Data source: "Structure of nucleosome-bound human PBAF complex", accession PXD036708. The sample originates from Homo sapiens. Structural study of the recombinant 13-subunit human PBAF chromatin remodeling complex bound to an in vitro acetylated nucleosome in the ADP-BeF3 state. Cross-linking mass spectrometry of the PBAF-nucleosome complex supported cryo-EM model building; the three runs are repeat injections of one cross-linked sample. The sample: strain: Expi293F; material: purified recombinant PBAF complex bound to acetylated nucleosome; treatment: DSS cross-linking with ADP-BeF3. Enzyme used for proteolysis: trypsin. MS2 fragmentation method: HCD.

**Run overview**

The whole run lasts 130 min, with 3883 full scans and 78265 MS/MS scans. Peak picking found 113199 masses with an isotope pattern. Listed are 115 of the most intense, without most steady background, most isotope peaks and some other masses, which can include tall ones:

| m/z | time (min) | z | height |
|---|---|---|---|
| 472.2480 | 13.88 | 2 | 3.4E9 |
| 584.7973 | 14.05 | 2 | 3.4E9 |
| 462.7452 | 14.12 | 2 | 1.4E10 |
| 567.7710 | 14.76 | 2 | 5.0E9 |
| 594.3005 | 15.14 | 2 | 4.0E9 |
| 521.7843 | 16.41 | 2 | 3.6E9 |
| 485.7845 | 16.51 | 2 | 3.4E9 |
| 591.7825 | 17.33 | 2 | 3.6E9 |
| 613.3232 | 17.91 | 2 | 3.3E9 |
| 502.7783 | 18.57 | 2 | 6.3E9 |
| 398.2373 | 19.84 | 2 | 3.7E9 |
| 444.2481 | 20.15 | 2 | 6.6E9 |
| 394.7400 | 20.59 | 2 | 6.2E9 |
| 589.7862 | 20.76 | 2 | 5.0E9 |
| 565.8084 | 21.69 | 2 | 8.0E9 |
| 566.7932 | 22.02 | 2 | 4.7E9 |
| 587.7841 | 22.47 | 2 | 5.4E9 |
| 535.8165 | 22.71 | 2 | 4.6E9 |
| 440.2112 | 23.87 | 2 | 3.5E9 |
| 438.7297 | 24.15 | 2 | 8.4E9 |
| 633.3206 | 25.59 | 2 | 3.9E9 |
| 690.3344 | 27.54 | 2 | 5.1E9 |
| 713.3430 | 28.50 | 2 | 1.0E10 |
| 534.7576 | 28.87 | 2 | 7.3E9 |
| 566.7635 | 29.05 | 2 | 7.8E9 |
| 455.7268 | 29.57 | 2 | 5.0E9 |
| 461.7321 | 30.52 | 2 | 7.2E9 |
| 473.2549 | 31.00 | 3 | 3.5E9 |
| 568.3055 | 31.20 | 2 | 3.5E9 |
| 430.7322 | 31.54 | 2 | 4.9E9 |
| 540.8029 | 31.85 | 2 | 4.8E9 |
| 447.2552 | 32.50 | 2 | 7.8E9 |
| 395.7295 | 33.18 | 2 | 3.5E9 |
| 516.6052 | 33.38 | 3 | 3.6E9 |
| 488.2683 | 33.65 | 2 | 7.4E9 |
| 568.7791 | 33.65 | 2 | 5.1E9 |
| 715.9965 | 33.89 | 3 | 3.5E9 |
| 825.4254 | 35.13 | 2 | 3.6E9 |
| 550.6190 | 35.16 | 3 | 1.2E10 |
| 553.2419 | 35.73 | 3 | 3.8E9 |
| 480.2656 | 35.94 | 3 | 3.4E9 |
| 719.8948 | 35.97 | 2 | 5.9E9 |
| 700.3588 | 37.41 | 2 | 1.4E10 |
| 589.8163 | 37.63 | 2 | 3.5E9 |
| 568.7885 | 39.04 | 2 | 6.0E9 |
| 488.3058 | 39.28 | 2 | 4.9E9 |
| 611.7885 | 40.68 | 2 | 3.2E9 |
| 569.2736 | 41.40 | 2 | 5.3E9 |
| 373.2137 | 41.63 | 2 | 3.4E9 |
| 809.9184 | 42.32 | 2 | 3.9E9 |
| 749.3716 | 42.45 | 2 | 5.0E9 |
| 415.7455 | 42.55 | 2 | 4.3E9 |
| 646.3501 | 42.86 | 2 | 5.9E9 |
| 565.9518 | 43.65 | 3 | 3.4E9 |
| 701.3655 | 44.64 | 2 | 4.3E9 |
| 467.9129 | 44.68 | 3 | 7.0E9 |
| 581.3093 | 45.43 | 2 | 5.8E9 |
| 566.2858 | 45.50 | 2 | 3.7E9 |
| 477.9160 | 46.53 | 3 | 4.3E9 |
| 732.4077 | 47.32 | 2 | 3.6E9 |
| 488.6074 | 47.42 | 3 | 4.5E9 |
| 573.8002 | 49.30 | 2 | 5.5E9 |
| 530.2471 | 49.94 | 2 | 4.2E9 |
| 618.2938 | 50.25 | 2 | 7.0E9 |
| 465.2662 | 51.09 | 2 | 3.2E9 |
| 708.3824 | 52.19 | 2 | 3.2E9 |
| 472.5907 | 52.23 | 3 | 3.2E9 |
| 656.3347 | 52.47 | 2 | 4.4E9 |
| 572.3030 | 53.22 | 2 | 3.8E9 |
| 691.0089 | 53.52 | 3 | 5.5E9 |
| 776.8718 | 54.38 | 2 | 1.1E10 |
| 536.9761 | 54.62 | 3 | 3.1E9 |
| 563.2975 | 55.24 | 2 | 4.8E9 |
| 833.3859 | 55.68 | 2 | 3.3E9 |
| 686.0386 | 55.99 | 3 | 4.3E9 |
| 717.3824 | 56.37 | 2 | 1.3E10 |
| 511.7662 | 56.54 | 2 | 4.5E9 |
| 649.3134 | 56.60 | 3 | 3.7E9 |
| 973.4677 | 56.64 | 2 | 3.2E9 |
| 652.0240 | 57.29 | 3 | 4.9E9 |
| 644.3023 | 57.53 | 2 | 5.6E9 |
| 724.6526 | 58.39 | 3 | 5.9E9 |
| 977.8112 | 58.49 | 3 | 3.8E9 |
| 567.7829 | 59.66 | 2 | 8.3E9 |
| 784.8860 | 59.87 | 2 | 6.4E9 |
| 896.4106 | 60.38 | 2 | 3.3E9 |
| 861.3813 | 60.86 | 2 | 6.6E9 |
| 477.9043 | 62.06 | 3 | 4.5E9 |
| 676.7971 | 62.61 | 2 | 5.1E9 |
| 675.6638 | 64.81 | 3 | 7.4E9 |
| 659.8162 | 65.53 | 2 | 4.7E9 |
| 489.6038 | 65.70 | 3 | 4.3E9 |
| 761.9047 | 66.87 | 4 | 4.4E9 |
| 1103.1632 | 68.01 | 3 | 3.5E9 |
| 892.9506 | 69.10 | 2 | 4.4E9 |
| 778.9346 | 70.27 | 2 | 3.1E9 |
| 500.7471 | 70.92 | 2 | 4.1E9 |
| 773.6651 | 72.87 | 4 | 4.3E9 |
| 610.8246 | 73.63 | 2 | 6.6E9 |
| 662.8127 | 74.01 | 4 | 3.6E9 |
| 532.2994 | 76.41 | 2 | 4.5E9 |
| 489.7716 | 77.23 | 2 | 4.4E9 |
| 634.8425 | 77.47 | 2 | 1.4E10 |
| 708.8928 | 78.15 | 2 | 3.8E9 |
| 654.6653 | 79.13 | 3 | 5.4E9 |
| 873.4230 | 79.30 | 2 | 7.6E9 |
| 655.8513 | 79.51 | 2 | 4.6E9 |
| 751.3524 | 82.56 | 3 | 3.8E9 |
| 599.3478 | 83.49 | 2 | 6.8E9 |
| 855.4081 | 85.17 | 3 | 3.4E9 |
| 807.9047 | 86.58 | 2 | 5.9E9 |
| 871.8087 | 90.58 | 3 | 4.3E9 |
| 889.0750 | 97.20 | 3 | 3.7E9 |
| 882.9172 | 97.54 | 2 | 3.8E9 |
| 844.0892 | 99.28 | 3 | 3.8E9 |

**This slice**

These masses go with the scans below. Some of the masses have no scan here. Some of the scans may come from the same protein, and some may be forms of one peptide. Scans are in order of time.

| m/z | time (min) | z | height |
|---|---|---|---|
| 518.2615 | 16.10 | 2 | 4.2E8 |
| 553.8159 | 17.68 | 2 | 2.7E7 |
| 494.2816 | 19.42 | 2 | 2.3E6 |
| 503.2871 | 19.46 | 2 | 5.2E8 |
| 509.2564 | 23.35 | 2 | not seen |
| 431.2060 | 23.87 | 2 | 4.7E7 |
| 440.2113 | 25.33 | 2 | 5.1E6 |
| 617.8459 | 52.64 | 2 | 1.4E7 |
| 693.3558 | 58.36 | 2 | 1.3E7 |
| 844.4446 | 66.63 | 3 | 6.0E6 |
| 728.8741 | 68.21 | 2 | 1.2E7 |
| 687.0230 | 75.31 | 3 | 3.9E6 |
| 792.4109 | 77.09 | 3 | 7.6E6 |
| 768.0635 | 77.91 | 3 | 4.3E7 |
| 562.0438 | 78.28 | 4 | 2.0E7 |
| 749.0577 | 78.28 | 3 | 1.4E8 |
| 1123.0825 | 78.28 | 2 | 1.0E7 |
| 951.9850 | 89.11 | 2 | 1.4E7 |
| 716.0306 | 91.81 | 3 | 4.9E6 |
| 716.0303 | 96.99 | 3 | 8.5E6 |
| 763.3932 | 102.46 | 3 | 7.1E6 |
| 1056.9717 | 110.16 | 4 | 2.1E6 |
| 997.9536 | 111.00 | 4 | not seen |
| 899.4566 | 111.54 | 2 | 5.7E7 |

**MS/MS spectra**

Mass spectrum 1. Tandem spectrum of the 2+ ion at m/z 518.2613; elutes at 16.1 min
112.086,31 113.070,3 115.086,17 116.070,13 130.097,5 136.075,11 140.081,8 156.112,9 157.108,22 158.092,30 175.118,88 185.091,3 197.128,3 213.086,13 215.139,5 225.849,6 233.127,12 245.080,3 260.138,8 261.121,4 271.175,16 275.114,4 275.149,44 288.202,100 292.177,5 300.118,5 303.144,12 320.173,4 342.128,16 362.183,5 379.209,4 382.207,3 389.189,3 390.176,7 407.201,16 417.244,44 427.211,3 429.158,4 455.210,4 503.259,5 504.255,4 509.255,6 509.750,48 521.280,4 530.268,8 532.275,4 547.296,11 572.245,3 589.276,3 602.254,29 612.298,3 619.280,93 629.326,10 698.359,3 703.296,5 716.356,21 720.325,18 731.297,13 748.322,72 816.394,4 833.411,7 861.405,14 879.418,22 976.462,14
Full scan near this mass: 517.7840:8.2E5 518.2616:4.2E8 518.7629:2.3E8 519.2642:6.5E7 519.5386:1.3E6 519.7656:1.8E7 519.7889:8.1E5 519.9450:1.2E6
ID: RYSPDELR (99%)
Annotation:
* 288.202 = y2
* 619.280 = b5
* 175.118 = y1
* 748.322 = b6
* 509.750 = precursor-NH3^2
* 417.244 = y3
* 112.086 = imm. R-NH3
* 158.092 = y1-NH3
* 602.254 = b5-NH3
* 879.418 = y7
* 157.108 = y1-H2O
* 716.356 = y6
* 720.325 = a6
* 271.175 = y2-NH3
* 407.201 = b3
* 342.128 = internal PDE
* 861.405 = b7
* 213.086 = internal PD
* 731.297 = b6-NH3
* 303.144 = b2-NH3
* 136.075 = imm. Y
* 629.326 = y5
* 833.411 = a7
* 390.176 = b3-NH3
* 509.255 = precursor-H2O^2
* 300.118 = internal SPD
* 292.177 = a2
* 320.173 = b2
* 429.158 = internal SPDE
* 504.255 = b4
* 379.209 = a3
* 532.275 = y4
* 455.210 = internal PDEL
* 185.091 = internal SP
* 612.298 = y5-NH3
* 389.189 = b3-H2O

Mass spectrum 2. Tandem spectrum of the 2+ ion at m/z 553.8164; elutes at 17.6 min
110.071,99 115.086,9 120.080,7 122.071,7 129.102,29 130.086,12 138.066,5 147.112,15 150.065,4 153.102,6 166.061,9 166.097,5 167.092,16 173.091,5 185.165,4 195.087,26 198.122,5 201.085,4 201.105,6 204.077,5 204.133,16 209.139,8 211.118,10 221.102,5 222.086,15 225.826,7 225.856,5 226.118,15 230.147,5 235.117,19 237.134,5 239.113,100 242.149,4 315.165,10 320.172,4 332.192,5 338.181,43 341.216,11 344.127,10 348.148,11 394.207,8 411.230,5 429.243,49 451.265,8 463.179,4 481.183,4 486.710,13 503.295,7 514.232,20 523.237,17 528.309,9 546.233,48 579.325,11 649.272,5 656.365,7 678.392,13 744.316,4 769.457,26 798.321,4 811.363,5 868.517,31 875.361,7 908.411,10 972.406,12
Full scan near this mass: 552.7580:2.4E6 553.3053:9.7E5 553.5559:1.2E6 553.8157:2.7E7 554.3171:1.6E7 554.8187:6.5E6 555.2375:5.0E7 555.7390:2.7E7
ID: THVIQVPQGK (99%)
Annotation:
* 239.113 = b2
* 110.071 = imm. H
* 429.243 = y4
* 338.181 = b3
* 868.517 = y8
* 129.102 = y1-H2O
* 769.457 = y7
* 204.133 = y2
* 147.112 = y1
* 226.118 = internal PQ
* 678.392 = b6
* 130.086 = y1-NH3
* 579.325 = b5
* 341.216 = internal VIQ
* 315.165 = y3-NH3
* 211.118 = a2
* 528.309 = y5
* 451.265 = b4
* 209.139 = internal HV-CO
* 656.365 = y6
* 503.295 = y9^2
* 221.102 = b2-H2O
* 198.122 = internal PQ-CO
* 237.134 = internal HV
* 332.192 = y3
* 411.230 = y4-H2O
* 242.149 = internal IQ
* 320.172 = b3-H2O

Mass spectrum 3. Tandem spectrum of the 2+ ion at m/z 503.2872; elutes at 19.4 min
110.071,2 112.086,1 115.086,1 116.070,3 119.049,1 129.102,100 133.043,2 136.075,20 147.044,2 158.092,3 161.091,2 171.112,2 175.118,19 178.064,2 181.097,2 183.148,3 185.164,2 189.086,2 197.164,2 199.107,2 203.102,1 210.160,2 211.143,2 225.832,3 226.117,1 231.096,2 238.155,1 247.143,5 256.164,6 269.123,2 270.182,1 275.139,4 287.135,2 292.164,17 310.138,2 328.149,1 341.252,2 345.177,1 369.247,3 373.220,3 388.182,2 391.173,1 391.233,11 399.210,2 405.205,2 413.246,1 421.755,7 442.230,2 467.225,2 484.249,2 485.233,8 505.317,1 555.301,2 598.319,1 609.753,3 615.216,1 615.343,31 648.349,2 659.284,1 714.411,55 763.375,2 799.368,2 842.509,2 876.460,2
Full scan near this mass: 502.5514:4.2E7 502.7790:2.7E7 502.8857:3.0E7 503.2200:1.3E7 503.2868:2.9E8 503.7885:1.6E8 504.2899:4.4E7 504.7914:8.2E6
ID: YKVLPTER (99%)
Annotation:
* 714.411 = y6
* 615.343 = y5
* 136.075 = imm. Y
* 175.118 = y1
* 292.164 = b2
* 391.233 = b3
* 485.233 = y4-NH3
* 421.755 = y7^2
* 275.139 = b2-NH3
* 183.148 = internal LP-CO
* 158.092 = y1-NH3
* 373.220 = b3-H2O
* 199.107 = internal PT
* 310.138 = internal PTE-H2O
* 181.097 = internal PT-H2O
* 231.096 = internal TE
* 171.112 = internal PT-CO
* 842.509 = y7
* 287.135 = y2-NH3
* 341.252 = internal KVL
* 388.182 = y3-NH3
* 211.143 = internal LP
* 484.249 = y4-H2O
* 405.205 = y3
* 328.149 = internal PTE
* 203.102 = internal TE-CO
* 413.246 = y7-NH3^2
* 598.319 = y5-NH3
* 112.086 = imm. R-NH3

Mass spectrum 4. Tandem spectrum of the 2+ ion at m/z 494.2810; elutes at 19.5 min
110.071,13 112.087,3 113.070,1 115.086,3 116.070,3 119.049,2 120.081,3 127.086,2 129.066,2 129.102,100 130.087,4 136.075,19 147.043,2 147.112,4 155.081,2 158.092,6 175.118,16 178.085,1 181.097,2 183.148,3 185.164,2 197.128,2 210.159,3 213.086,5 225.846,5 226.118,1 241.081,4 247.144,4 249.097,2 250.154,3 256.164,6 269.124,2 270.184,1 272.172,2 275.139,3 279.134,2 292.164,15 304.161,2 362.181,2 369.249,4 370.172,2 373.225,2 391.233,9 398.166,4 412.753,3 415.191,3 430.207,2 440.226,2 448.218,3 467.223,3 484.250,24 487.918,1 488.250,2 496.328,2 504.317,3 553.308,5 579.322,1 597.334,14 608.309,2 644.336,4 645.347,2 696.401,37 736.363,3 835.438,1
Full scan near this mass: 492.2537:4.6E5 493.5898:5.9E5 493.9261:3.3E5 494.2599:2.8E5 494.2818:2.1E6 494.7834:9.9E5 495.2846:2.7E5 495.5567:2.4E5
Compared with scan 3, this peptide measures about 18.01 Da lighter. Shared peaks include scan 3's b2, b3 and y1. Shifted by that mass, divided by the ion's charge: that scan's y5 to 597.334, y6 to 696.401, y7^2 to 412.753.
ID: YKVLPT[-18.0106]ER (75%); YKVLPTE[-18.0106]R (10%)
These differ only in where the modification sits.
Annotation, assuming the first:
* 696.401 = y6
* 484.250 = y4
* 136.075 = imm. Y
* 175.118 = y1
* 292.164 = b2
* 597.334 = y5
* 391.233 = b3
* 158.092 = y1-NH3
* 213.086 = internal T[-18.0106]E
* 504.317 = b4
* 112.087 = imm. R-NH3
* 467.223 = y4-NH3
* 412.753 = y7^2
* 275.139 = b2-NH3
* 373.225 = b3-H2O
* 181.097 = internal PT[-18.0106]
* 304.161 = y2
* 370.172 = y3-NH3
* 579.322 = y5-H2O

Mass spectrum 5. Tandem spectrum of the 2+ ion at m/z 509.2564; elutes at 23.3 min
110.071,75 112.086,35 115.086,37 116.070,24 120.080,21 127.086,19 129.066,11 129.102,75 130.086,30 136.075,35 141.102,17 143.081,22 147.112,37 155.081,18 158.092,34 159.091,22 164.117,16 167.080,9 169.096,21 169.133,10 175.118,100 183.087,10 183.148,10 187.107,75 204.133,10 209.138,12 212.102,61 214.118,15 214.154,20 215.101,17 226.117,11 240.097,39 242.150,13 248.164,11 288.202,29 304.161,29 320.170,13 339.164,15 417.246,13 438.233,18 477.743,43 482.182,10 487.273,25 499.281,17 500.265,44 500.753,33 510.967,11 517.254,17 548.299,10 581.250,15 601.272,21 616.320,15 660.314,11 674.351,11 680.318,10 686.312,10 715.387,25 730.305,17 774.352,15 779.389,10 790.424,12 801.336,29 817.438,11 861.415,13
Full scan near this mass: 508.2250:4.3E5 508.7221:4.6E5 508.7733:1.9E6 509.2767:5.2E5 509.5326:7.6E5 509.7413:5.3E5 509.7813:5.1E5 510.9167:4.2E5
Against scan 1, this peptide measures about 18.01 Da lighter. The peaks in common include scan 1's b2, y1, y2 and y3. Moved by the same mass: scan 1's b5 to 601.272, b6 to 730.305, y7 to 861.415.
ID: RYSPD[-18.0106]ELR (60%); RYS[-18.0106]PDELR (30%)
These differ only in where the modification sits.
Annotation, assuming the first:
* 175.118 = y1
* 112.086 = imm. R-NH3
* 136.075 = imm. Y
* 158.092 = y1-NH3
* 500.753 = precursor-NH3^2
* 288.202 = y2
* 601.272 = b5
* 730.305 = b6
* 320.170 = b2
* 417.246 = y3
* 861.415 = y7

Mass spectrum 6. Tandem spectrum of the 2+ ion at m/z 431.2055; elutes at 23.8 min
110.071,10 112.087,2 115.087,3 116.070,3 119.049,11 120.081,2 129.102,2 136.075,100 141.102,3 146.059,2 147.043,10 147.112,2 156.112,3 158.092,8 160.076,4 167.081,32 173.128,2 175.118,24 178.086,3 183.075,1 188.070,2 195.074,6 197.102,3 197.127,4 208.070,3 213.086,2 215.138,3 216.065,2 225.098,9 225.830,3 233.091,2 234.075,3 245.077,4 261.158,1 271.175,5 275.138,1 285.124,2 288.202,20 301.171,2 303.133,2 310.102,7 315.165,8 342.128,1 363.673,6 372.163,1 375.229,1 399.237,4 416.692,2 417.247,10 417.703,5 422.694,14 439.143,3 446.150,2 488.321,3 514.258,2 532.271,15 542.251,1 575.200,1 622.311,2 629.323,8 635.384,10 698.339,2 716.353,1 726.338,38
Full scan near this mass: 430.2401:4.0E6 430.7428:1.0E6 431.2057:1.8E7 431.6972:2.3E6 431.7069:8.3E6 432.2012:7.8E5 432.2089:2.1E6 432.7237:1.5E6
Against scan 1, the neutral mass is about 174.11 Da lighter. The peaks in common include scan 1's y1, y2, y3, y4 and y5. Moved by the same mass: scan 1's b3 to 233.091 (b2 here).
ID: YS[-18.0106]PDELR (80%); something unlisted (20%)
Annotation:
* 136.075 = imm. Y
* 167.081 = internal S[-18.0106]P
* 175.118 = y1
* 288.202 = y2
* 532.271 = y4
* 422.694 = precursor-NH3^2
* 417.247 = y3
* 158.092 = y1-NH3
* 315.165 = y5^2
* 629.323 = y5
* 271.175 = y2-NH3
* 245.077 = internal DE
* 399.237 = y3-H2O
* 112.087 = imm. R-NH3
* 213.086 = internal PD
* 514.258 = y4-H2O
* 698.339 = y6
* 233.091 = b2
* 342.128 = internal PDE

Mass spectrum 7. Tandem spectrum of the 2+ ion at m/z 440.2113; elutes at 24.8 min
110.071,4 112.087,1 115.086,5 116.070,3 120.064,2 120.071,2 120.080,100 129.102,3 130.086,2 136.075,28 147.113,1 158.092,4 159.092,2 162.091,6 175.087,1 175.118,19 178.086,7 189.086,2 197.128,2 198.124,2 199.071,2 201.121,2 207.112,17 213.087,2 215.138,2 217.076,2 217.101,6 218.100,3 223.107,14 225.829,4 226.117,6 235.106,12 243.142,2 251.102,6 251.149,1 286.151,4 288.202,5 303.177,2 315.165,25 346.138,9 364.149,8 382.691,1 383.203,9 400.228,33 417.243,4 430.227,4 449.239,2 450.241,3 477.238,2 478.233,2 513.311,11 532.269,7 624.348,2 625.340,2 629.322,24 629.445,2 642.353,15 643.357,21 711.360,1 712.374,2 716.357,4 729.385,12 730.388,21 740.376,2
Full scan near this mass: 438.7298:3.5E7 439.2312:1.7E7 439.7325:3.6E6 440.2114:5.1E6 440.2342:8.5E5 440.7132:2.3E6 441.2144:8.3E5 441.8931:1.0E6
Compared with scan 1, the neutral mass is about 156.10 Da lighter. The peaks in common include scan 1's y1, y2, y3, y4, y5 and y6. Shifted by that mass: scan 1's b3 to 251.102 (b2 here).
ID: YSPDELR (99%)
Annotation:
* 136.075 = imm. Y
* 315.165 = y5^2
* 629.322 = y5
* 175.118 = y1
* 223.107 = a2
* 532.269 = y4
* 251.102 = b2
* 288.202 = y2
* 417.243 = y3
* 158.092 = y1-NH3
* 716.357 = y6
* 112.087 = imm. R-NH3
Probably co-isolated: FSEIPQR [z=2] - b2 235.106, y2 303.177, b3 364.149, y3 400.228, y4 513.311, y5 642.353, y6 729.385

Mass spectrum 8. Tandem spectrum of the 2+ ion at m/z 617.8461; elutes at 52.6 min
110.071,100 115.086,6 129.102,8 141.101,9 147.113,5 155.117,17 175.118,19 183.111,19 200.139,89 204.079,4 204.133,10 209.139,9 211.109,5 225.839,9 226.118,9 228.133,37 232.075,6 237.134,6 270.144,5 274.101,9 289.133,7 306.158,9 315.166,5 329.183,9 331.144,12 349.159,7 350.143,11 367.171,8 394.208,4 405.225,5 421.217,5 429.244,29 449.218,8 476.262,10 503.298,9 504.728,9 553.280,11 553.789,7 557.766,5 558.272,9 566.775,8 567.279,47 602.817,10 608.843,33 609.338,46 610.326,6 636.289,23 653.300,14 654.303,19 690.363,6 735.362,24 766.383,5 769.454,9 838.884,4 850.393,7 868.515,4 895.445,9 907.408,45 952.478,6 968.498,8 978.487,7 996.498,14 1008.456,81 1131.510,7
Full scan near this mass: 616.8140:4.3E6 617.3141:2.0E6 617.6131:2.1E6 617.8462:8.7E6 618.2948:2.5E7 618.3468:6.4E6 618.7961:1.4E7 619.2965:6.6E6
Compared with scan 2, the neutral mass is about 128.06 Da heavier. The peaks in common include that scan's y1, y2, y4, y7, y8 and y9^2. Moved by the same mass: scan 2's b2 to 367.171 (b3 here).
ID: QTHVIQVPQGK (80%); something unlisted (20%)
Annotation:
* 110.071 = imm. H
* 609.338 = precursor-NH3^2
* 608.843 = precursor-H2O^2
* 429.244 = y4
* 350.143 = b3-NH3
* 204.133 = y2
* 503.298 = y9^2
* 769.454 = y7
* 129.102 = y1-H2O
* 367.171 = b3
* 349.159 = b3-H2O
* 147.113 = y1
* 315.166 = y3-NH3
* 868.515 = y8

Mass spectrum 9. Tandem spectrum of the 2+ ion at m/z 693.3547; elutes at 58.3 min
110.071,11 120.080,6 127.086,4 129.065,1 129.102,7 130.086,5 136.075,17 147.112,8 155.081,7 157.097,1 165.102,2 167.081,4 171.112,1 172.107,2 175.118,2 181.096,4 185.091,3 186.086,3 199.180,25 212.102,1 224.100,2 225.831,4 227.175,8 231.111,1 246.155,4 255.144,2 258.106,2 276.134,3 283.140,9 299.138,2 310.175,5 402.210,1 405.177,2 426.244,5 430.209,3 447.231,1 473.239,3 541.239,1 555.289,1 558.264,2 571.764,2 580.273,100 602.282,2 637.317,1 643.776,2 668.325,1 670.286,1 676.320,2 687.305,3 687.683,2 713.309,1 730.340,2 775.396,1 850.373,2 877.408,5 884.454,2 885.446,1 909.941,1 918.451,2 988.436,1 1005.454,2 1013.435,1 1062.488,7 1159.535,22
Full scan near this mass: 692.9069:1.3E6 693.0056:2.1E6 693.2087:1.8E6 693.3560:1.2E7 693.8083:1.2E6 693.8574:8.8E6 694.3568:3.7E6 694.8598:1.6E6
ID: LIPGQFQEYYK (99%)
Annotation:
* 580.273 = y9^2
* 199.180 = a2
* 1159.535 = y9
* 136.075 = imm. Y
* 283.140 = internal PGQ
* 227.175 = b2
* 147.112 = y1
* 129.102 = y1-H2O
* 1062.488 = y8
* 155.081 = internal PG
* 120.080 = imm. F
* 130.086 = y1-NH3
* 877.408 = y6
* 310.175 = y2
* 127.086 = internal PG-CO
* 687.305 = internal PGQFQE
* 276.134 = internal QF
* 473.239 = y3
* 430.209 = internal PGQF
* 186.086 = internal GQ
* 405.177 = internal FQE
* 602.282 = y4
* 258.106 = internal QE
* 558.264 = internal PGQFQ
* 571.764 = y9-NH3^2
* 730.340 = y5
* 988.436 = y7-NH3
* 713.309 = y5-NH3

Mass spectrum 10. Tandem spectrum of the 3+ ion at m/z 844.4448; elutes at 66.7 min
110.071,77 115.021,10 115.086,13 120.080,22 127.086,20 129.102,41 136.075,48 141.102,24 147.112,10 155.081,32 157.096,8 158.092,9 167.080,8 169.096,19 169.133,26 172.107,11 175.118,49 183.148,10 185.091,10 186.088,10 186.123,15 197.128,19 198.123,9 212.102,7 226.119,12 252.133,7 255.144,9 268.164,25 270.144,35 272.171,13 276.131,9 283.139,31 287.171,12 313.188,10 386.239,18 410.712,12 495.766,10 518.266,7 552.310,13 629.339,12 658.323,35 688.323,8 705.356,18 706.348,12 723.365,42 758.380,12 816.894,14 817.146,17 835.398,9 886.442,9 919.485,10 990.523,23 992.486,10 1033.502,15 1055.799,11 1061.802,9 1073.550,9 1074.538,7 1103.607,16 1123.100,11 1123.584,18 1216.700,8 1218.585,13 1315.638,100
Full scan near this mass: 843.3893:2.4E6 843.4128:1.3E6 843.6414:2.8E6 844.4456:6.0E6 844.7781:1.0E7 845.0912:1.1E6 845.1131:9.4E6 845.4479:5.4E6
ID: TK[+57.0215]VSSYPVALIPGQFQEYYKR (55%); [+57.0215]-TKVSSYPVALIPGQFQEYYKR (15%); something unlisted (30%)
These differ only in where the modification sits.
Annotation, assuming the first:
* 1315.638 = y10
* 175.118 = y1
* 136.075 = imm. Y
* 723.365 = b6
* 270.144 = b2-NH3
* 658.323 = y10^2
* 155.081 = internal PG
* 283.139 = internal PGQ
* 169.133 = internal PV-CO
* 268.164 = internal PVA
* 990.523 = b9
* 120.080 = imm. F
* 127.086 = internal PG-CO
* 197.128 = internal PV
* 705.356 = b6-H2O
* 386.239 = b3
* 1103.607 = b10
* 1033.502 = y7
* 552.310 = b10^2
* 1218.585 = y9
* 758.380 = y5
* 287.171 = b2
* 629.339 = y4
* 410.712 = b7^2
* 495.766 = b9^2
* 919.485 = b8
* 186.088 = internal GQ
* 158.092 = y1-NH3
* 886.442 = y6
* 276.131 = internal QF
* 1073.550 = y18^2
* 1216.700 = b11

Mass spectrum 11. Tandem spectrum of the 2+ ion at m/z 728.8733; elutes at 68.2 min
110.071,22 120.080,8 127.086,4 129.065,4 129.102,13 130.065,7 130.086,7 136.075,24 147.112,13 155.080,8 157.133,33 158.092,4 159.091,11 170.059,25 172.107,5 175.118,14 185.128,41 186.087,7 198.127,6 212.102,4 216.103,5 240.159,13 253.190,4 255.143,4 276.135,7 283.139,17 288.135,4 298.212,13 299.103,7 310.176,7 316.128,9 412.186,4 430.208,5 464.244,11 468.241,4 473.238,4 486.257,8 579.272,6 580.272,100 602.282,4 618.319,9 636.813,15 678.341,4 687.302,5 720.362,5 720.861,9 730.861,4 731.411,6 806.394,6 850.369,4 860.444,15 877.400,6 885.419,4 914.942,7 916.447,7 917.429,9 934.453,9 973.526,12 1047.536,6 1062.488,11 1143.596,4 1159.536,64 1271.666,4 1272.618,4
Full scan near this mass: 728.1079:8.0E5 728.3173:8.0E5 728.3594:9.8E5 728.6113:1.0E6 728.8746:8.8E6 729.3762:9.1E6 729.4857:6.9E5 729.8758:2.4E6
Compared with scan 9, this peptide measures about 71.04 Da heavier. Shared peaks include scan 9's y1, y2, y3, y4, y6, y8, y9 and y9^2. Shifted by that mass: that scan's b2 to 298.212 (b3 here).
ID: ALIPGQFQEYYK (99%)
Annotation:
* 580.272 = y9^2
* 1159.536 = y9
* 185.128 = b2
* 157.133 = a2
* 136.075 = imm. Y
* 283.139 = internal PGQ
* 636.813 = y10^2
* 129.102 = y1-H2O
* 298.212 = b3
* 147.112 = y1
* 1062.488 = y8
* 120.080 = imm. F
* 155.080 = internal PG
* 310.176 = y2
* 276.135 = internal QF
* 186.087 = internal GQ
* 130.086 = y1-NH3
* 877.400 = y6
* 430.208 = internal PGQF
* 720.362 = precursor-NH3^2
* 158.092 = internal GQ-CO
* 473.238 = y3
* 127.086 = internal PG-CO
* 602.282 = y4
* 1272.618 = y10

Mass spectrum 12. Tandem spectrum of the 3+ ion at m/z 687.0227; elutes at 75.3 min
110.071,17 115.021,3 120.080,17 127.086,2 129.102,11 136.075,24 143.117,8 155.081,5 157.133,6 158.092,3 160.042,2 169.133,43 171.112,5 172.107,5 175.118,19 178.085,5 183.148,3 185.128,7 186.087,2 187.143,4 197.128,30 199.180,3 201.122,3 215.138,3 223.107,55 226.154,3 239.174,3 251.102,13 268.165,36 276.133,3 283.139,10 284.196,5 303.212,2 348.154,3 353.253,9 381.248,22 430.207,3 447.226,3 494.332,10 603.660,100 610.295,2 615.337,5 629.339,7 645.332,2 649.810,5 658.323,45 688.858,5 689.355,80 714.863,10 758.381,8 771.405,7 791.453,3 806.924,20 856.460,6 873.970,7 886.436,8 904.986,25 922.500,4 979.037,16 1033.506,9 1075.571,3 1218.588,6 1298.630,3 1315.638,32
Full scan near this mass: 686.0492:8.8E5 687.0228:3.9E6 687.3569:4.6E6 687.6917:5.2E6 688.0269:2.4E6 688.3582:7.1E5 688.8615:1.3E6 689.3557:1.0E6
ID: SYPVALIPGQFQEYYKR (99%)
Annotation:
* 603.660 = y15^3
* 223.107 = a2
* 658.323 = y10^2
* 268.165 = internal PVA
* 1315.638 = y10
* 904.986 = y15^2
* 136.075 = imm. Y
* 381.248 = internal PVAL
* 806.924 = y13^2
* 175.118 = y1
* 120.080 = imm. F
* 251.102 = b2
* 283.139 = internal PGQ
* 494.332 = internal PVALI
* 714.863 = y11^2
* 1033.506 = y7
* 886.436 = y6
* 758.381 = y5
* 629.339 = y4
* 771.405 = y12^2
* 1218.588 = y9
* 856.460 = y14^2
* 284.196 = internal VAL
* 649.810 = y10-NH3^2
* 348.154 = b3
* 158.092 = y1-NH3
* 430.207 = internal PGQF
* 447.226 = b4
* 303.212 = y2

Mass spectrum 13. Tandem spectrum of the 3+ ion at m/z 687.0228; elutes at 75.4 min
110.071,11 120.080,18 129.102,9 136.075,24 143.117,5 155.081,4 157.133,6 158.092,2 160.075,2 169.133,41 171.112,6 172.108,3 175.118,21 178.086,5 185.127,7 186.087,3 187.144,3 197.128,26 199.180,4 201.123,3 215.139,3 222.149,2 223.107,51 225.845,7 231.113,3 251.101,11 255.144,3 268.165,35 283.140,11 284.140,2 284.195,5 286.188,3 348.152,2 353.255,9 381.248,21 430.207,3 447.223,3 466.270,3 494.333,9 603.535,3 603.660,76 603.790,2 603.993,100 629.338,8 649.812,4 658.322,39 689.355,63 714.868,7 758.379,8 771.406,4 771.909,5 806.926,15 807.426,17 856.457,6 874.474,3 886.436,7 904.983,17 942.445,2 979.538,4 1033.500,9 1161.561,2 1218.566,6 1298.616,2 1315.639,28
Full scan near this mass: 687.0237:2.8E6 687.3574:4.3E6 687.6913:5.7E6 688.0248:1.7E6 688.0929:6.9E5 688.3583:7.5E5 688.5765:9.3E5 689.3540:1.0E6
Same precursor as scan 12 and at about the same time. Recurring here: that scan's y10, y10^2, y11^2, y12^2, y13^2, y14^2, y15^2 and y15^3.
ID: SYPVALIPGQFQEYYKR (99%)
Annotation:
* 603.993 = y15^3 M+1
* 603.660 = y15^3
* 223.107 = a2
* 658.322 = y10^2
* 268.165 = internal PVA
* 1315.639 = y10
* 136.075 = imm. Y
* 381.248 = internal PVAL
* 175.118 = y1
* 120.080 = imm. F
* 807.426 = y13^2 M+1
* 904.983 = y15^2
* 806.926 = y13^2
* 251.101 = b2
* 283.140 = internal PGQ
* 494.333 = internal PVALI
* 1033.500 = y7
* 629.338 = y4
* 758.379 = y5
* 714.868 = y11^2
* 886.436 = y6
* 856.457 = y14^2
* 284.195 = internal VAL
* 771.909 = y12^2 M+1
* 649.812 = y10-NH3^2
* 771.406 = y12^2
* 447.223 = b4
* 430.207 = internal PGQF
* 286.188 = y2-NH3
* 466.270 = y3
* 1298.616 = y10-NH3
* 348.152 = b3
* 1161.561 = y8
* 158.092 = y1-NH3

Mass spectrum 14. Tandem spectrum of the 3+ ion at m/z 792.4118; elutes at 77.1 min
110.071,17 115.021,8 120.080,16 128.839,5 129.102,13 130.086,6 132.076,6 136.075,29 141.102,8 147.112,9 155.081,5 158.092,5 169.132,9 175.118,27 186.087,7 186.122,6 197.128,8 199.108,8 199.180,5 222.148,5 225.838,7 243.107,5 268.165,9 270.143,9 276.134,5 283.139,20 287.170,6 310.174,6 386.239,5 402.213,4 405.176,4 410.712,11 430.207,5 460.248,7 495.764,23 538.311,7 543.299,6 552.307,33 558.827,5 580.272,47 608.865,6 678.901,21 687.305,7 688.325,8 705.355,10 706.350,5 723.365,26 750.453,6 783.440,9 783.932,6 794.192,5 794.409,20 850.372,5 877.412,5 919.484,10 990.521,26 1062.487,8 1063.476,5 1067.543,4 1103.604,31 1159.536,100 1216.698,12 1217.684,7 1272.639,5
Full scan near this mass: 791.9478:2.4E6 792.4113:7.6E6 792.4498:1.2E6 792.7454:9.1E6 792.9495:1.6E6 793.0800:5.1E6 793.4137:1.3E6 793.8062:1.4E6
Compared with scan 11, the neutral mass is about 918.48 Da heavier. The peaks in common include that scan's y1, y2, y6, y8, y9 and y9^2. Moved by the same mass: that scan's b2 to 1103.604 (b10 here), b3 to 1216.698 (b11 here).
ID: TK[+57.0215]VSSYPVALIPGQFQEYYK (60%); [+57.0215]-TKVSSYPVALIPGQFQEYYK (15%); something unlisted (25%)
These differ only in where the modification sits.
Annotation, assuming the first:
* 1159.536 = y9
* 580.272 = y9^2
* 552.307 = b10^2
* 1103.604 = b10
* 136.075 = imm. Y
* 990.521 = b9
* 723.365 = b6
* 495.764 = b9^2
* 283.139 = internal PGQ
* 120.080 = imm. F
* 129.102 = y1-H2O
* 1216.698 = b11
* 410.712 = b7^2
* 919.484 = b8
* 705.355 = b6-H2O
* 147.112 = y1
* 268.165 = internal PVA
* 270.143 = b2-NH3
* 169.132 = internal PV-CO
* 1062.487 = y8
* 197.128 = internal PV
* 186.087 = internal GQ
* 460.248 = b8^2
* 687.305 = internal PGQFQE
* 287.170 = b2
* 310.174 = y2
* 130.086 = y1-NH3
* 543.299 = b10-H2O^2
* 276.134 = internal QF
* 386.239 = b3
* 877.412 = y6
* 158.092 = internal GQ-CO
* 430.207 = internal PGQF
* 155.081 = internal PG
* 405.176 = internal FQE

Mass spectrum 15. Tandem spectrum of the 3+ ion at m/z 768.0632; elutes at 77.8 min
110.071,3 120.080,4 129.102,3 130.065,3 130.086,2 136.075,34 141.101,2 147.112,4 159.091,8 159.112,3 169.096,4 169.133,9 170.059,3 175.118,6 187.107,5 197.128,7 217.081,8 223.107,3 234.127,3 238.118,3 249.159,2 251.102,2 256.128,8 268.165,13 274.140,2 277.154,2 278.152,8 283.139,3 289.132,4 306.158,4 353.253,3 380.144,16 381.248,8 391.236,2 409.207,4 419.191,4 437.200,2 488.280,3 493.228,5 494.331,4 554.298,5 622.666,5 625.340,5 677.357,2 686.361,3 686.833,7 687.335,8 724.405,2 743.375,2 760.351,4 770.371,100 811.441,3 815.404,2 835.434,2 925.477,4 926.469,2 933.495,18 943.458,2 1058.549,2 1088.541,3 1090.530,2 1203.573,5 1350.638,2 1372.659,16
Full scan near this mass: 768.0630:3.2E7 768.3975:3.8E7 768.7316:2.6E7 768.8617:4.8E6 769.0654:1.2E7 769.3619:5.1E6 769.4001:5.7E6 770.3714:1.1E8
ID: VSSYPVALIPGQFQEYYK[+57.0215]R (70%); something unlisted (30%)
Annotation:
* 136.075 = imm. Y
* 933.495 = y15^2
* 1372.659 = y10
* 268.165 = internal PVA
* 256.128 = b3-H2O
* 381.248 = internal PVAL
* 687.335 = y10^2 M+1
* 686.833 = y10^2
* 175.118 = y1
* 187.107 = b2
* 169.096 = b2-H2O
* 419.191 = b4-H2O
* 120.080 = imm. F
* 409.207 = a4
* 494.331 = internal PVALI
* 283.139 = internal PGQ
* 159.112 = a2
* 686.361 = y4
* 437.200 = b4
* 835.434 = y13^2
* 743.375 = y11^2
* 1090.530 = y7
* 274.140 = b3
* 815.404 = y5
* 1058.549 = y17^2
* 943.458 = y6

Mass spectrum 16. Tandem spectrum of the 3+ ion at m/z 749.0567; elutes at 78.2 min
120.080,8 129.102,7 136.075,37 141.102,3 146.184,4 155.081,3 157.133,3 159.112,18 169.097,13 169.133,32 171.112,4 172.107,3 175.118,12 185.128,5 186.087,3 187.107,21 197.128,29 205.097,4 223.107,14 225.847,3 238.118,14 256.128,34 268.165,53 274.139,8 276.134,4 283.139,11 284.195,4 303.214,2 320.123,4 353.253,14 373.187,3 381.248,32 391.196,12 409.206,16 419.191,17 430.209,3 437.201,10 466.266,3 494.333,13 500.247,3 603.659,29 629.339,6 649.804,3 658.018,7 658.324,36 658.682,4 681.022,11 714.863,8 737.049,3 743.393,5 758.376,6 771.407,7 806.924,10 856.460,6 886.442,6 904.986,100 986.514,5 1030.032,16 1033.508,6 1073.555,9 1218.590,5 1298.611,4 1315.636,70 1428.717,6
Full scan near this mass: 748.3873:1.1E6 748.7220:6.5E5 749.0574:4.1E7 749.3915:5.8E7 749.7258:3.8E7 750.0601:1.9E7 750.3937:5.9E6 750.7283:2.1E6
Compared with scan 13, the neutral mass is about 186.10 Da heavier. Recurring here: that scan's y7, y10, y10^2, y11^2, y12^2, y13^2, y14^2 and y15^2. Shifted by that mass: scan 13's b2 to 437.201 (b4 here).
ID: VSSYPVALIPGQFQEYYKR (99%)
Annotation:
* 904.986 = y15^2
* 1315.636 = y10
* 268.165 = internal PVA
* 136.075 = imm. Y
* 658.324 = y10^2
* 256.128 = b3-H2O
* 381.248 = internal PVAL
* 169.133 = internal PV-CO
* 197.128 = internal PV
* 187.107 = b2
* 159.112 = a2
* 419.191 = b4-H2O
* 409.206 = a4
* 1030.032 = y17^2
* 494.333 = internal PVALI
* 169.097 = b2-H2O
* 175.118 = y1
* 283.139 = internal PGQ
* 437.201 = b4
* 806.924 = y13^2
* 1073.555 = y18^2
* 274.139 = b3
* 714.863 = y11^2
* 120.080 = imm. F
* 771.407 = y12^2
* 658.018 = y16^3
* 856.460 = y14^2
* 629.339 = y4
* 1428.717 = y11
* 1033.508 = y7
* 758.376 = y5
* 886.442 = y6
* 1218.590 = y9
* 185.128 = internal AL
* 986.514 = y16^2
* 284.195 = internal VAL
* 1298.611 = y10-NH3
* 276.134 = internal QF
* 171.112 = internal VA
* 157.133 = internal AL-CO
* 649.804 = y10-NH3^2
* 186.087 = internal GQ
* 430.209 = internal PGQF
* 155.081 = internal PG
* 303.214 = y2

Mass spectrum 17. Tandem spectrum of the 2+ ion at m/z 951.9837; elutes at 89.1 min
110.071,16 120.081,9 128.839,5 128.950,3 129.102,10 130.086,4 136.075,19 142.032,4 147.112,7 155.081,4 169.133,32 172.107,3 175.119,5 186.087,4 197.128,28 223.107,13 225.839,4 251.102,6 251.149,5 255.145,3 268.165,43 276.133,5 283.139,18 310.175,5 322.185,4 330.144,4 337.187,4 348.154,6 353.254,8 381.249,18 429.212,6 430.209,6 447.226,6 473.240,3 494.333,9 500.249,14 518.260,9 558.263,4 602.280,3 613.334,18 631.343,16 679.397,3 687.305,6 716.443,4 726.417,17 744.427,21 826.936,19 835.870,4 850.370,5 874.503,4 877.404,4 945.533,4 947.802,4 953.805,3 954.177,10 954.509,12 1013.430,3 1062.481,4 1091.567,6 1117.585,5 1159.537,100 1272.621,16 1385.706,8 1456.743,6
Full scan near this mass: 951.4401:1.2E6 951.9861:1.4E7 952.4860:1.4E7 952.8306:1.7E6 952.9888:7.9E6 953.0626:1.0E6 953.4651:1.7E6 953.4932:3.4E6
Compared with scan 12, the neutral mass is about 156.09 Da lighter. Recurring here: that scan's b2, b3 and b4. Shifted by that mass: that scan's y4 to 473.240 (y3 here), y5 to 602.280 (y4 here), y7 to 877.404 (y6 here), y9 to 1062.481 (y8 here), y10 to 1159.537 (y9 here).
ID: SYPVALIPGQFQEYYK (99%)
Annotation:
* 1159.537 = y9
* 268.165 = internal PVA
* 169.133 = internal PV-CO
* 197.128 = internal PV
* 744.427 = b7
* 136.075 = imm. Y
* 826.936 = y14^2
* 381.249 = internal PVAL
* 283.139 = internal PGQ
* 613.334 = b6-H2O
* 726.417 = b7-H2O
* 1272.621 = y10
* 631.343 = b6
* 500.249 = b5-H2O
* 223.107 = a2
* 129.102 = y1-H2O
* 494.333 = internal PVALI
* 120.081 = imm. F
* 518.260 = b5
* 1385.706 = y11
* 147.112 = y1
* 1456.743 = y12
* 348.154 = b3
* 429.212 = b4-H2O
* 251.102 = b2
* 447.226 = b4
* 430.209 = internal PGQF
* 687.305 = internal PGQFQE
* 310.175 = y2
* 276.133 = internal QF
* 155.081 = internal PG
* 1062.481 = y8
* 130.086 = y1-NH3
* 558.263 = internal PGQFQ
* 330.144 = b3-H2O
* 877.404 = y6
* 186.087 = internal GQ
* 473.240 = y3
* 602.280 = y4

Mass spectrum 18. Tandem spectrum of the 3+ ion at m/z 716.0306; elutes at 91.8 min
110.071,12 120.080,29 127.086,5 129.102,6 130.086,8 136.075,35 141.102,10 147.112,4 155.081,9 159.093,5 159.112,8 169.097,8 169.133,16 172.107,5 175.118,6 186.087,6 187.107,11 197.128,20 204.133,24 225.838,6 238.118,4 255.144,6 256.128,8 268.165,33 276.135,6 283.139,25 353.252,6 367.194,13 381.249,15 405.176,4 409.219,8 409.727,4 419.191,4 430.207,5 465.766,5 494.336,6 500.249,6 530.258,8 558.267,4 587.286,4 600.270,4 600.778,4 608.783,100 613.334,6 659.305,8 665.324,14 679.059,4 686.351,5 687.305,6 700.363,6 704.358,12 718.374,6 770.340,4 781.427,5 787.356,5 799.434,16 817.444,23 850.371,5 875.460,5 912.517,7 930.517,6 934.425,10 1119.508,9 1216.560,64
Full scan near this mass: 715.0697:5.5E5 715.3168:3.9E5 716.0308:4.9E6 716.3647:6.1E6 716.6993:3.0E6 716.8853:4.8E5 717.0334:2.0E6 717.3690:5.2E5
ID: unassigned

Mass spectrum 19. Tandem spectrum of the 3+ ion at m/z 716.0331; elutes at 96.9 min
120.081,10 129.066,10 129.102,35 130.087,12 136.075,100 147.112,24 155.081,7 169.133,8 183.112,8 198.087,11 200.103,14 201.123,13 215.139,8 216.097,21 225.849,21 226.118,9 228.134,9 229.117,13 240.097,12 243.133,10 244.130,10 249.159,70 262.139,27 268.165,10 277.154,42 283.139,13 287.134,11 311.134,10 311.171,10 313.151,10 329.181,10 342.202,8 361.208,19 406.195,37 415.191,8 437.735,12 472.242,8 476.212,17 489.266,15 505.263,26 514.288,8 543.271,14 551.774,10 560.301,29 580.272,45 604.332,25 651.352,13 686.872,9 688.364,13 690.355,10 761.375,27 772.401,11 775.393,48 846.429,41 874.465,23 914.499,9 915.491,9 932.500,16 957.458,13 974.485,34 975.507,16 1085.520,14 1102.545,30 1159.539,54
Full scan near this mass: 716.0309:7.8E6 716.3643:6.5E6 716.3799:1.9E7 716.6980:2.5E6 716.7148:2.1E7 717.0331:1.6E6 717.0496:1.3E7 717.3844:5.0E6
ID: [+57.0215]-VSSYPVALIPGQFQEYYK (35%); something unlisted (65%)
Annotation:
* 136.075 = imm. Y
* 1159.539 = y9
* 580.272 = y9^2
* 129.102 = a1
* 761.375 = b7
* 147.112 = y1
* 874.465 = b8
* 476.212 = b4-H2O
* 283.139 = internal PGQ
* 130.087 = y1-NH3
* 244.130 = b2
* 268.165 = internal PVA
* 313.151 = b3-H2O
* 120.081 = imm. F
* 226.118 = b2-H2O

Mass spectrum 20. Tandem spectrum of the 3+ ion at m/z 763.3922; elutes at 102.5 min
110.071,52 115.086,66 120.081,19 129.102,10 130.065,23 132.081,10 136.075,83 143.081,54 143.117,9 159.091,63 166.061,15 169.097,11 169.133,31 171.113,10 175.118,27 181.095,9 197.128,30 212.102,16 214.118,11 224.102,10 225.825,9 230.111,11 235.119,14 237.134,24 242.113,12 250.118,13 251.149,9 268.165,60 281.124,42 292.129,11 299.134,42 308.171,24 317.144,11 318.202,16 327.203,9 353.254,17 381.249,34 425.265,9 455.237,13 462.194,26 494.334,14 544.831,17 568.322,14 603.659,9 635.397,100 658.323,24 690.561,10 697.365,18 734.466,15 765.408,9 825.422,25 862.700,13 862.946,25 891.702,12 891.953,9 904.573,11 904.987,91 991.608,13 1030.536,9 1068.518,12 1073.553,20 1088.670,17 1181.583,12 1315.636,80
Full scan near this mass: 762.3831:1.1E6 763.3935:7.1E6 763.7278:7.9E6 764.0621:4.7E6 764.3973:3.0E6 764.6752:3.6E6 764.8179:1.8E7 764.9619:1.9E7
ID: [+43.0058]-VSSYPVALIPGQFQEYYKR (40%); something unlisted (60%)
Annotation:
* 904.987 = y15^2
* 136.075 = imm. Y
* 1315.636 = y10
* 115.086 = a1
* 268.165 = internal PVA
* 143.081 = b1
* 299.134 = b3-H2O
* 381.249 = internal PVAL
* 175.118 = y1
* 462.194 = b4-H2O
* 658.323 = y10^2
* 1073.553 = y18^2
* 120.081 = imm. F
* 212.102 = b2-H2O
* 494.334 = internal PVALI
* 230.111 = b2
* 317.144 = b3

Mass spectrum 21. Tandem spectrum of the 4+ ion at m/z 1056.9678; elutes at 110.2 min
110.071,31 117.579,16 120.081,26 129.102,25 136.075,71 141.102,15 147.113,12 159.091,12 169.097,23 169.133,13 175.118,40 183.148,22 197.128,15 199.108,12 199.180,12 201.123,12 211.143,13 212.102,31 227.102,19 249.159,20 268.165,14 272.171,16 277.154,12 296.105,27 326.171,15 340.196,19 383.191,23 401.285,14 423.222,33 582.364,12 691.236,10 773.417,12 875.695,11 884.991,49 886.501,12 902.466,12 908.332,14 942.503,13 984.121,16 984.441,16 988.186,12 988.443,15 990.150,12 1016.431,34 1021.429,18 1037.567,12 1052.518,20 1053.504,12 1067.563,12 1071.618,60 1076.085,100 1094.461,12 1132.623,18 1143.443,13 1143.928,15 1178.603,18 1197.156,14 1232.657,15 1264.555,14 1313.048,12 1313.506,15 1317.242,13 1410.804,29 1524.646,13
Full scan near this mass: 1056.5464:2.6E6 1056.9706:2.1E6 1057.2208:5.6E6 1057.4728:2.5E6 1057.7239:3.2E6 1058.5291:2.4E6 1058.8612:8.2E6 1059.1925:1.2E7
ID: YLPLNTALYEPPLDPELPALDS[+79.9663]DGDSDDGEDGRGDEKR (40%); YLPLNTALYEPPLDPELPALDSDGDS[+79.9663]DDGEDGRGDEKR (10%); something unlisted (50%)
These differ only in where the modification sits.
Annotation, assuming the first:
* 136.075 = imm. Y
* 175.118 = y1
* 1016.431 = y28^3
* 423.222 = internal PPLD
* 249.159 = a2
* 1178.603 = b10
* 326.171 = internal PLD
* 1143.443 = y21^2
* 773.417 = b7
* 886.501 = b8
* 1094.461 = y21-H3PO4^2
* 277.154 = b2
* 1313.048 = y24^2
* 875.695 = y24^3

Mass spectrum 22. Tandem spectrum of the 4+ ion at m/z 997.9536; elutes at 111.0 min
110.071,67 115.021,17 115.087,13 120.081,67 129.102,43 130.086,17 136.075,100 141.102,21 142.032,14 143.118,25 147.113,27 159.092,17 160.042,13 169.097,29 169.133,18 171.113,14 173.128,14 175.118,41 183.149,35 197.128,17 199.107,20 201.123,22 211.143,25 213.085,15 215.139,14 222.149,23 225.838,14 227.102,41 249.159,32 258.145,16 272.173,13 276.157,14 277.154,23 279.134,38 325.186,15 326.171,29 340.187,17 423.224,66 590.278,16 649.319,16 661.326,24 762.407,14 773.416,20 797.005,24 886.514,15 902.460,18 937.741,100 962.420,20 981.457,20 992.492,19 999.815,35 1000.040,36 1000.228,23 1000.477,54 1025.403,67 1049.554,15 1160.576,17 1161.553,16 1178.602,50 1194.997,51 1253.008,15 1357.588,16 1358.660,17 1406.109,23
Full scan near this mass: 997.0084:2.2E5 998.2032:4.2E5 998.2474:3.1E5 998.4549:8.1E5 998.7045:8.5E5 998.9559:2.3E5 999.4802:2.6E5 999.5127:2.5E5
ID: YLPLNTALYEPPLDPELPALDSDGDSDDGEDGRGDEK (90%)
Annotation:
* 136.075 = imm. Y
* 937.741 = y27^3
* 1025.403 = y20^2
* 423.224 = internal PPLD
* 1194.997 = y23^2
* 1178.602 = b10
* 129.102 = y1-H2O
* 249.159 = a2
* 326.171 = internal PLD
* 147.113 = y1
* 797.005 = y23^3
* 661.326 = y6
* 1406.109 = y27^2
* 277.154 = b2
* 962.420 = y9
* 773.416 = b7
* 340.187 = internal PEL
* 1160.576 = b10-H2O
* 130.086 = y1-NH3
* 258.145 = y2-H2O
* 649.319 = internal PPLDPE
* 1357.588 = y26^2
* 1049.554 = b9
* 886.514 = b8
* 325.186 = internal PLN
* 276.157 = y2

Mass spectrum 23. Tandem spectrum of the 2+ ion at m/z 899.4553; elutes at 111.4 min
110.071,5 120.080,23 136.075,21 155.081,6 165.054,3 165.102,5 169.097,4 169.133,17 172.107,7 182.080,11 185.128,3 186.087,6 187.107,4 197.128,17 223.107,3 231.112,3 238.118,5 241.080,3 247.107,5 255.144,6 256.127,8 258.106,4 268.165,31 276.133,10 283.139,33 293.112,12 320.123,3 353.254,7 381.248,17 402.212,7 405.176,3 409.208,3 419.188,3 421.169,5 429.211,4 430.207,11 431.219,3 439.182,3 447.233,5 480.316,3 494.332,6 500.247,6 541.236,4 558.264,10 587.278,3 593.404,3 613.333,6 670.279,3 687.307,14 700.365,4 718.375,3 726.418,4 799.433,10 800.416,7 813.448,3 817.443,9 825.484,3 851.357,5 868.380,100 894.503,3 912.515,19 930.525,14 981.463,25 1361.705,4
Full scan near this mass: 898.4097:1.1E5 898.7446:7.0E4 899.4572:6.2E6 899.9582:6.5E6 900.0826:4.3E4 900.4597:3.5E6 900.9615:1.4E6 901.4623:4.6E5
Relative to scan 16, the neutral mass is about 447.25 Da lighter. Shared peaks include that scan's b2. Shifted by that mass: that scan's y4 to 182.080 (y1 here), y6 to 439.182 (y3 here), y10 to 868.380 (y7 here), y11 to 981.463 (y8 here).
ID: VSSYPVALIPGQFQEY (90%)
Annotation:
* 868.380 = y7
* 283.139 = internal PGQ
* 268.165 = internal PVA
* 981.463 = y8
* 120.080 = imm. F
* 136.075 = imm. Y
* 912.515 = b9-H2O
* 381.248 = internal PVAL
* 169.133 = internal PV-CO
* 197.128 = internal PV
* 687.307 = internal PGQFQE
* 930.525 = b9
* 293.112 = y2-H2O
* 182.080 = y1
* 430.207 = internal PGQF
* 276.133 = internal QF
* 558.264 = internal PGQFQ
* 799.433 = b8-H2O
* 817.443 = b8
* 256.127 = b3-H2O
* 186.087 = internal GQ
* 494.332 = internal PVALI
* 155.081 = internal PG
* 421.169 = y3-H2O
* 851.357 = y7-NH3
* 169.097 = b2-H2O
* 258.106 = internal QE
* 187.107 = b2
* 1361.705 = y12
* 405.176 = internal FQE
* 185.128 = internal AL
* 419.188 = b4-H2O
* 439.182 = y3

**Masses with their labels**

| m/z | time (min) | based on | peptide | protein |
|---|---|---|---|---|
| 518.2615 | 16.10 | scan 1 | RYSPDELR | PHF10 |
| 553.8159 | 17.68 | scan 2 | THVIQVPQGK | PHF10 |
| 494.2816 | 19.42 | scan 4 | YKVLPT[-18.0106]ER (site uncertain) | PHF10 |
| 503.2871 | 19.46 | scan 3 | YKVLPTER | PHF10 |
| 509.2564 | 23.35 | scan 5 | RYSPD[-18.0106]ELR (site uncertain) | PHF10 |
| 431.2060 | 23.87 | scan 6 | YS[-18.0106]PDELR (uncertain) | PHF10, if the peptide is right |
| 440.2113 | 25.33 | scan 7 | YSPDELR | PHF10 |
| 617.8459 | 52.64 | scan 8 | QTHVIQVPQGK (uncertain) | PHF10, if the peptide is right |
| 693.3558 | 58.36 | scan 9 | LIPGQFQEYYK | PHF10 |
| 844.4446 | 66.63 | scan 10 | TK[+57.0215]VSSYPVALIPGQFQEYYKR (uncertain) | PHF10, if the peptide is right |
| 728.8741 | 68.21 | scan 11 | ALIPGQFQEYYK | PHF10 |
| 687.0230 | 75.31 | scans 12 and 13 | SYPVALIPGQFQEYYKR | PHF10 |
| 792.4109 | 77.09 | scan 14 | TK[+57.0215]VSSYPVALIPGQFQEYYK (uncertain) | PHF10, if the peptide is right |
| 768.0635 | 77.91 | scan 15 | VSSYPVALIPGQFQEYYK[+57.0215]R (uncertain) | PHF10, if the peptide is right |
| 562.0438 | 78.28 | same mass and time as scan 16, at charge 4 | VSSYPVALIPGQFQEYYKR | PHF10 |
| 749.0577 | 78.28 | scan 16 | VSSYPVALIPGQFQEYYKR | PHF10 |
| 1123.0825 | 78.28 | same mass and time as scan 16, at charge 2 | VSSYPVALIPGQFQEYYKR | PHF10 |
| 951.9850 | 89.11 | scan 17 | SYPVALIPGQFQEYYK | PHF10 |
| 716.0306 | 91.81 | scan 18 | unassigned | - |
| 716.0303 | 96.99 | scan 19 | [+57.0215]-VSSYPVALIPGQFQEYYK (only a guess) | PHF10, if the peptide is right |
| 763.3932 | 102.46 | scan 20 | [+43.0058]-VSSYPVALIPGQFQEYYKR (only a guess) | PHF10, if the peptide is right |
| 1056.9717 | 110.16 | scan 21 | YLPLNTALYEPPLDPELPALDS[+79.9663]DGDSDDGEDGRGDEKR (only a guess) | PHF10, if the peptide is right |
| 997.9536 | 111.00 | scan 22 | YLPLNTALYEPPLDPELPALDSDGDSDDGEDGRGDEK | PHF10 |
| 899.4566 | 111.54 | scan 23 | VSSYPVALIPGQFQEY | PHF10 |

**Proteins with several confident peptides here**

- Scans 1, 2, 3, 4, 5, 7, 9, 11, 12, 13, 16, 17, 22 and 23: 11 peptides of PHD finger protein 10 (PHF10, Q8WUB8). These scans cover residues 230-247 and 250-312 of its 498 residues. Scans 6, 8, 10, 14, 15, 19, 20 and 21 may belong here too.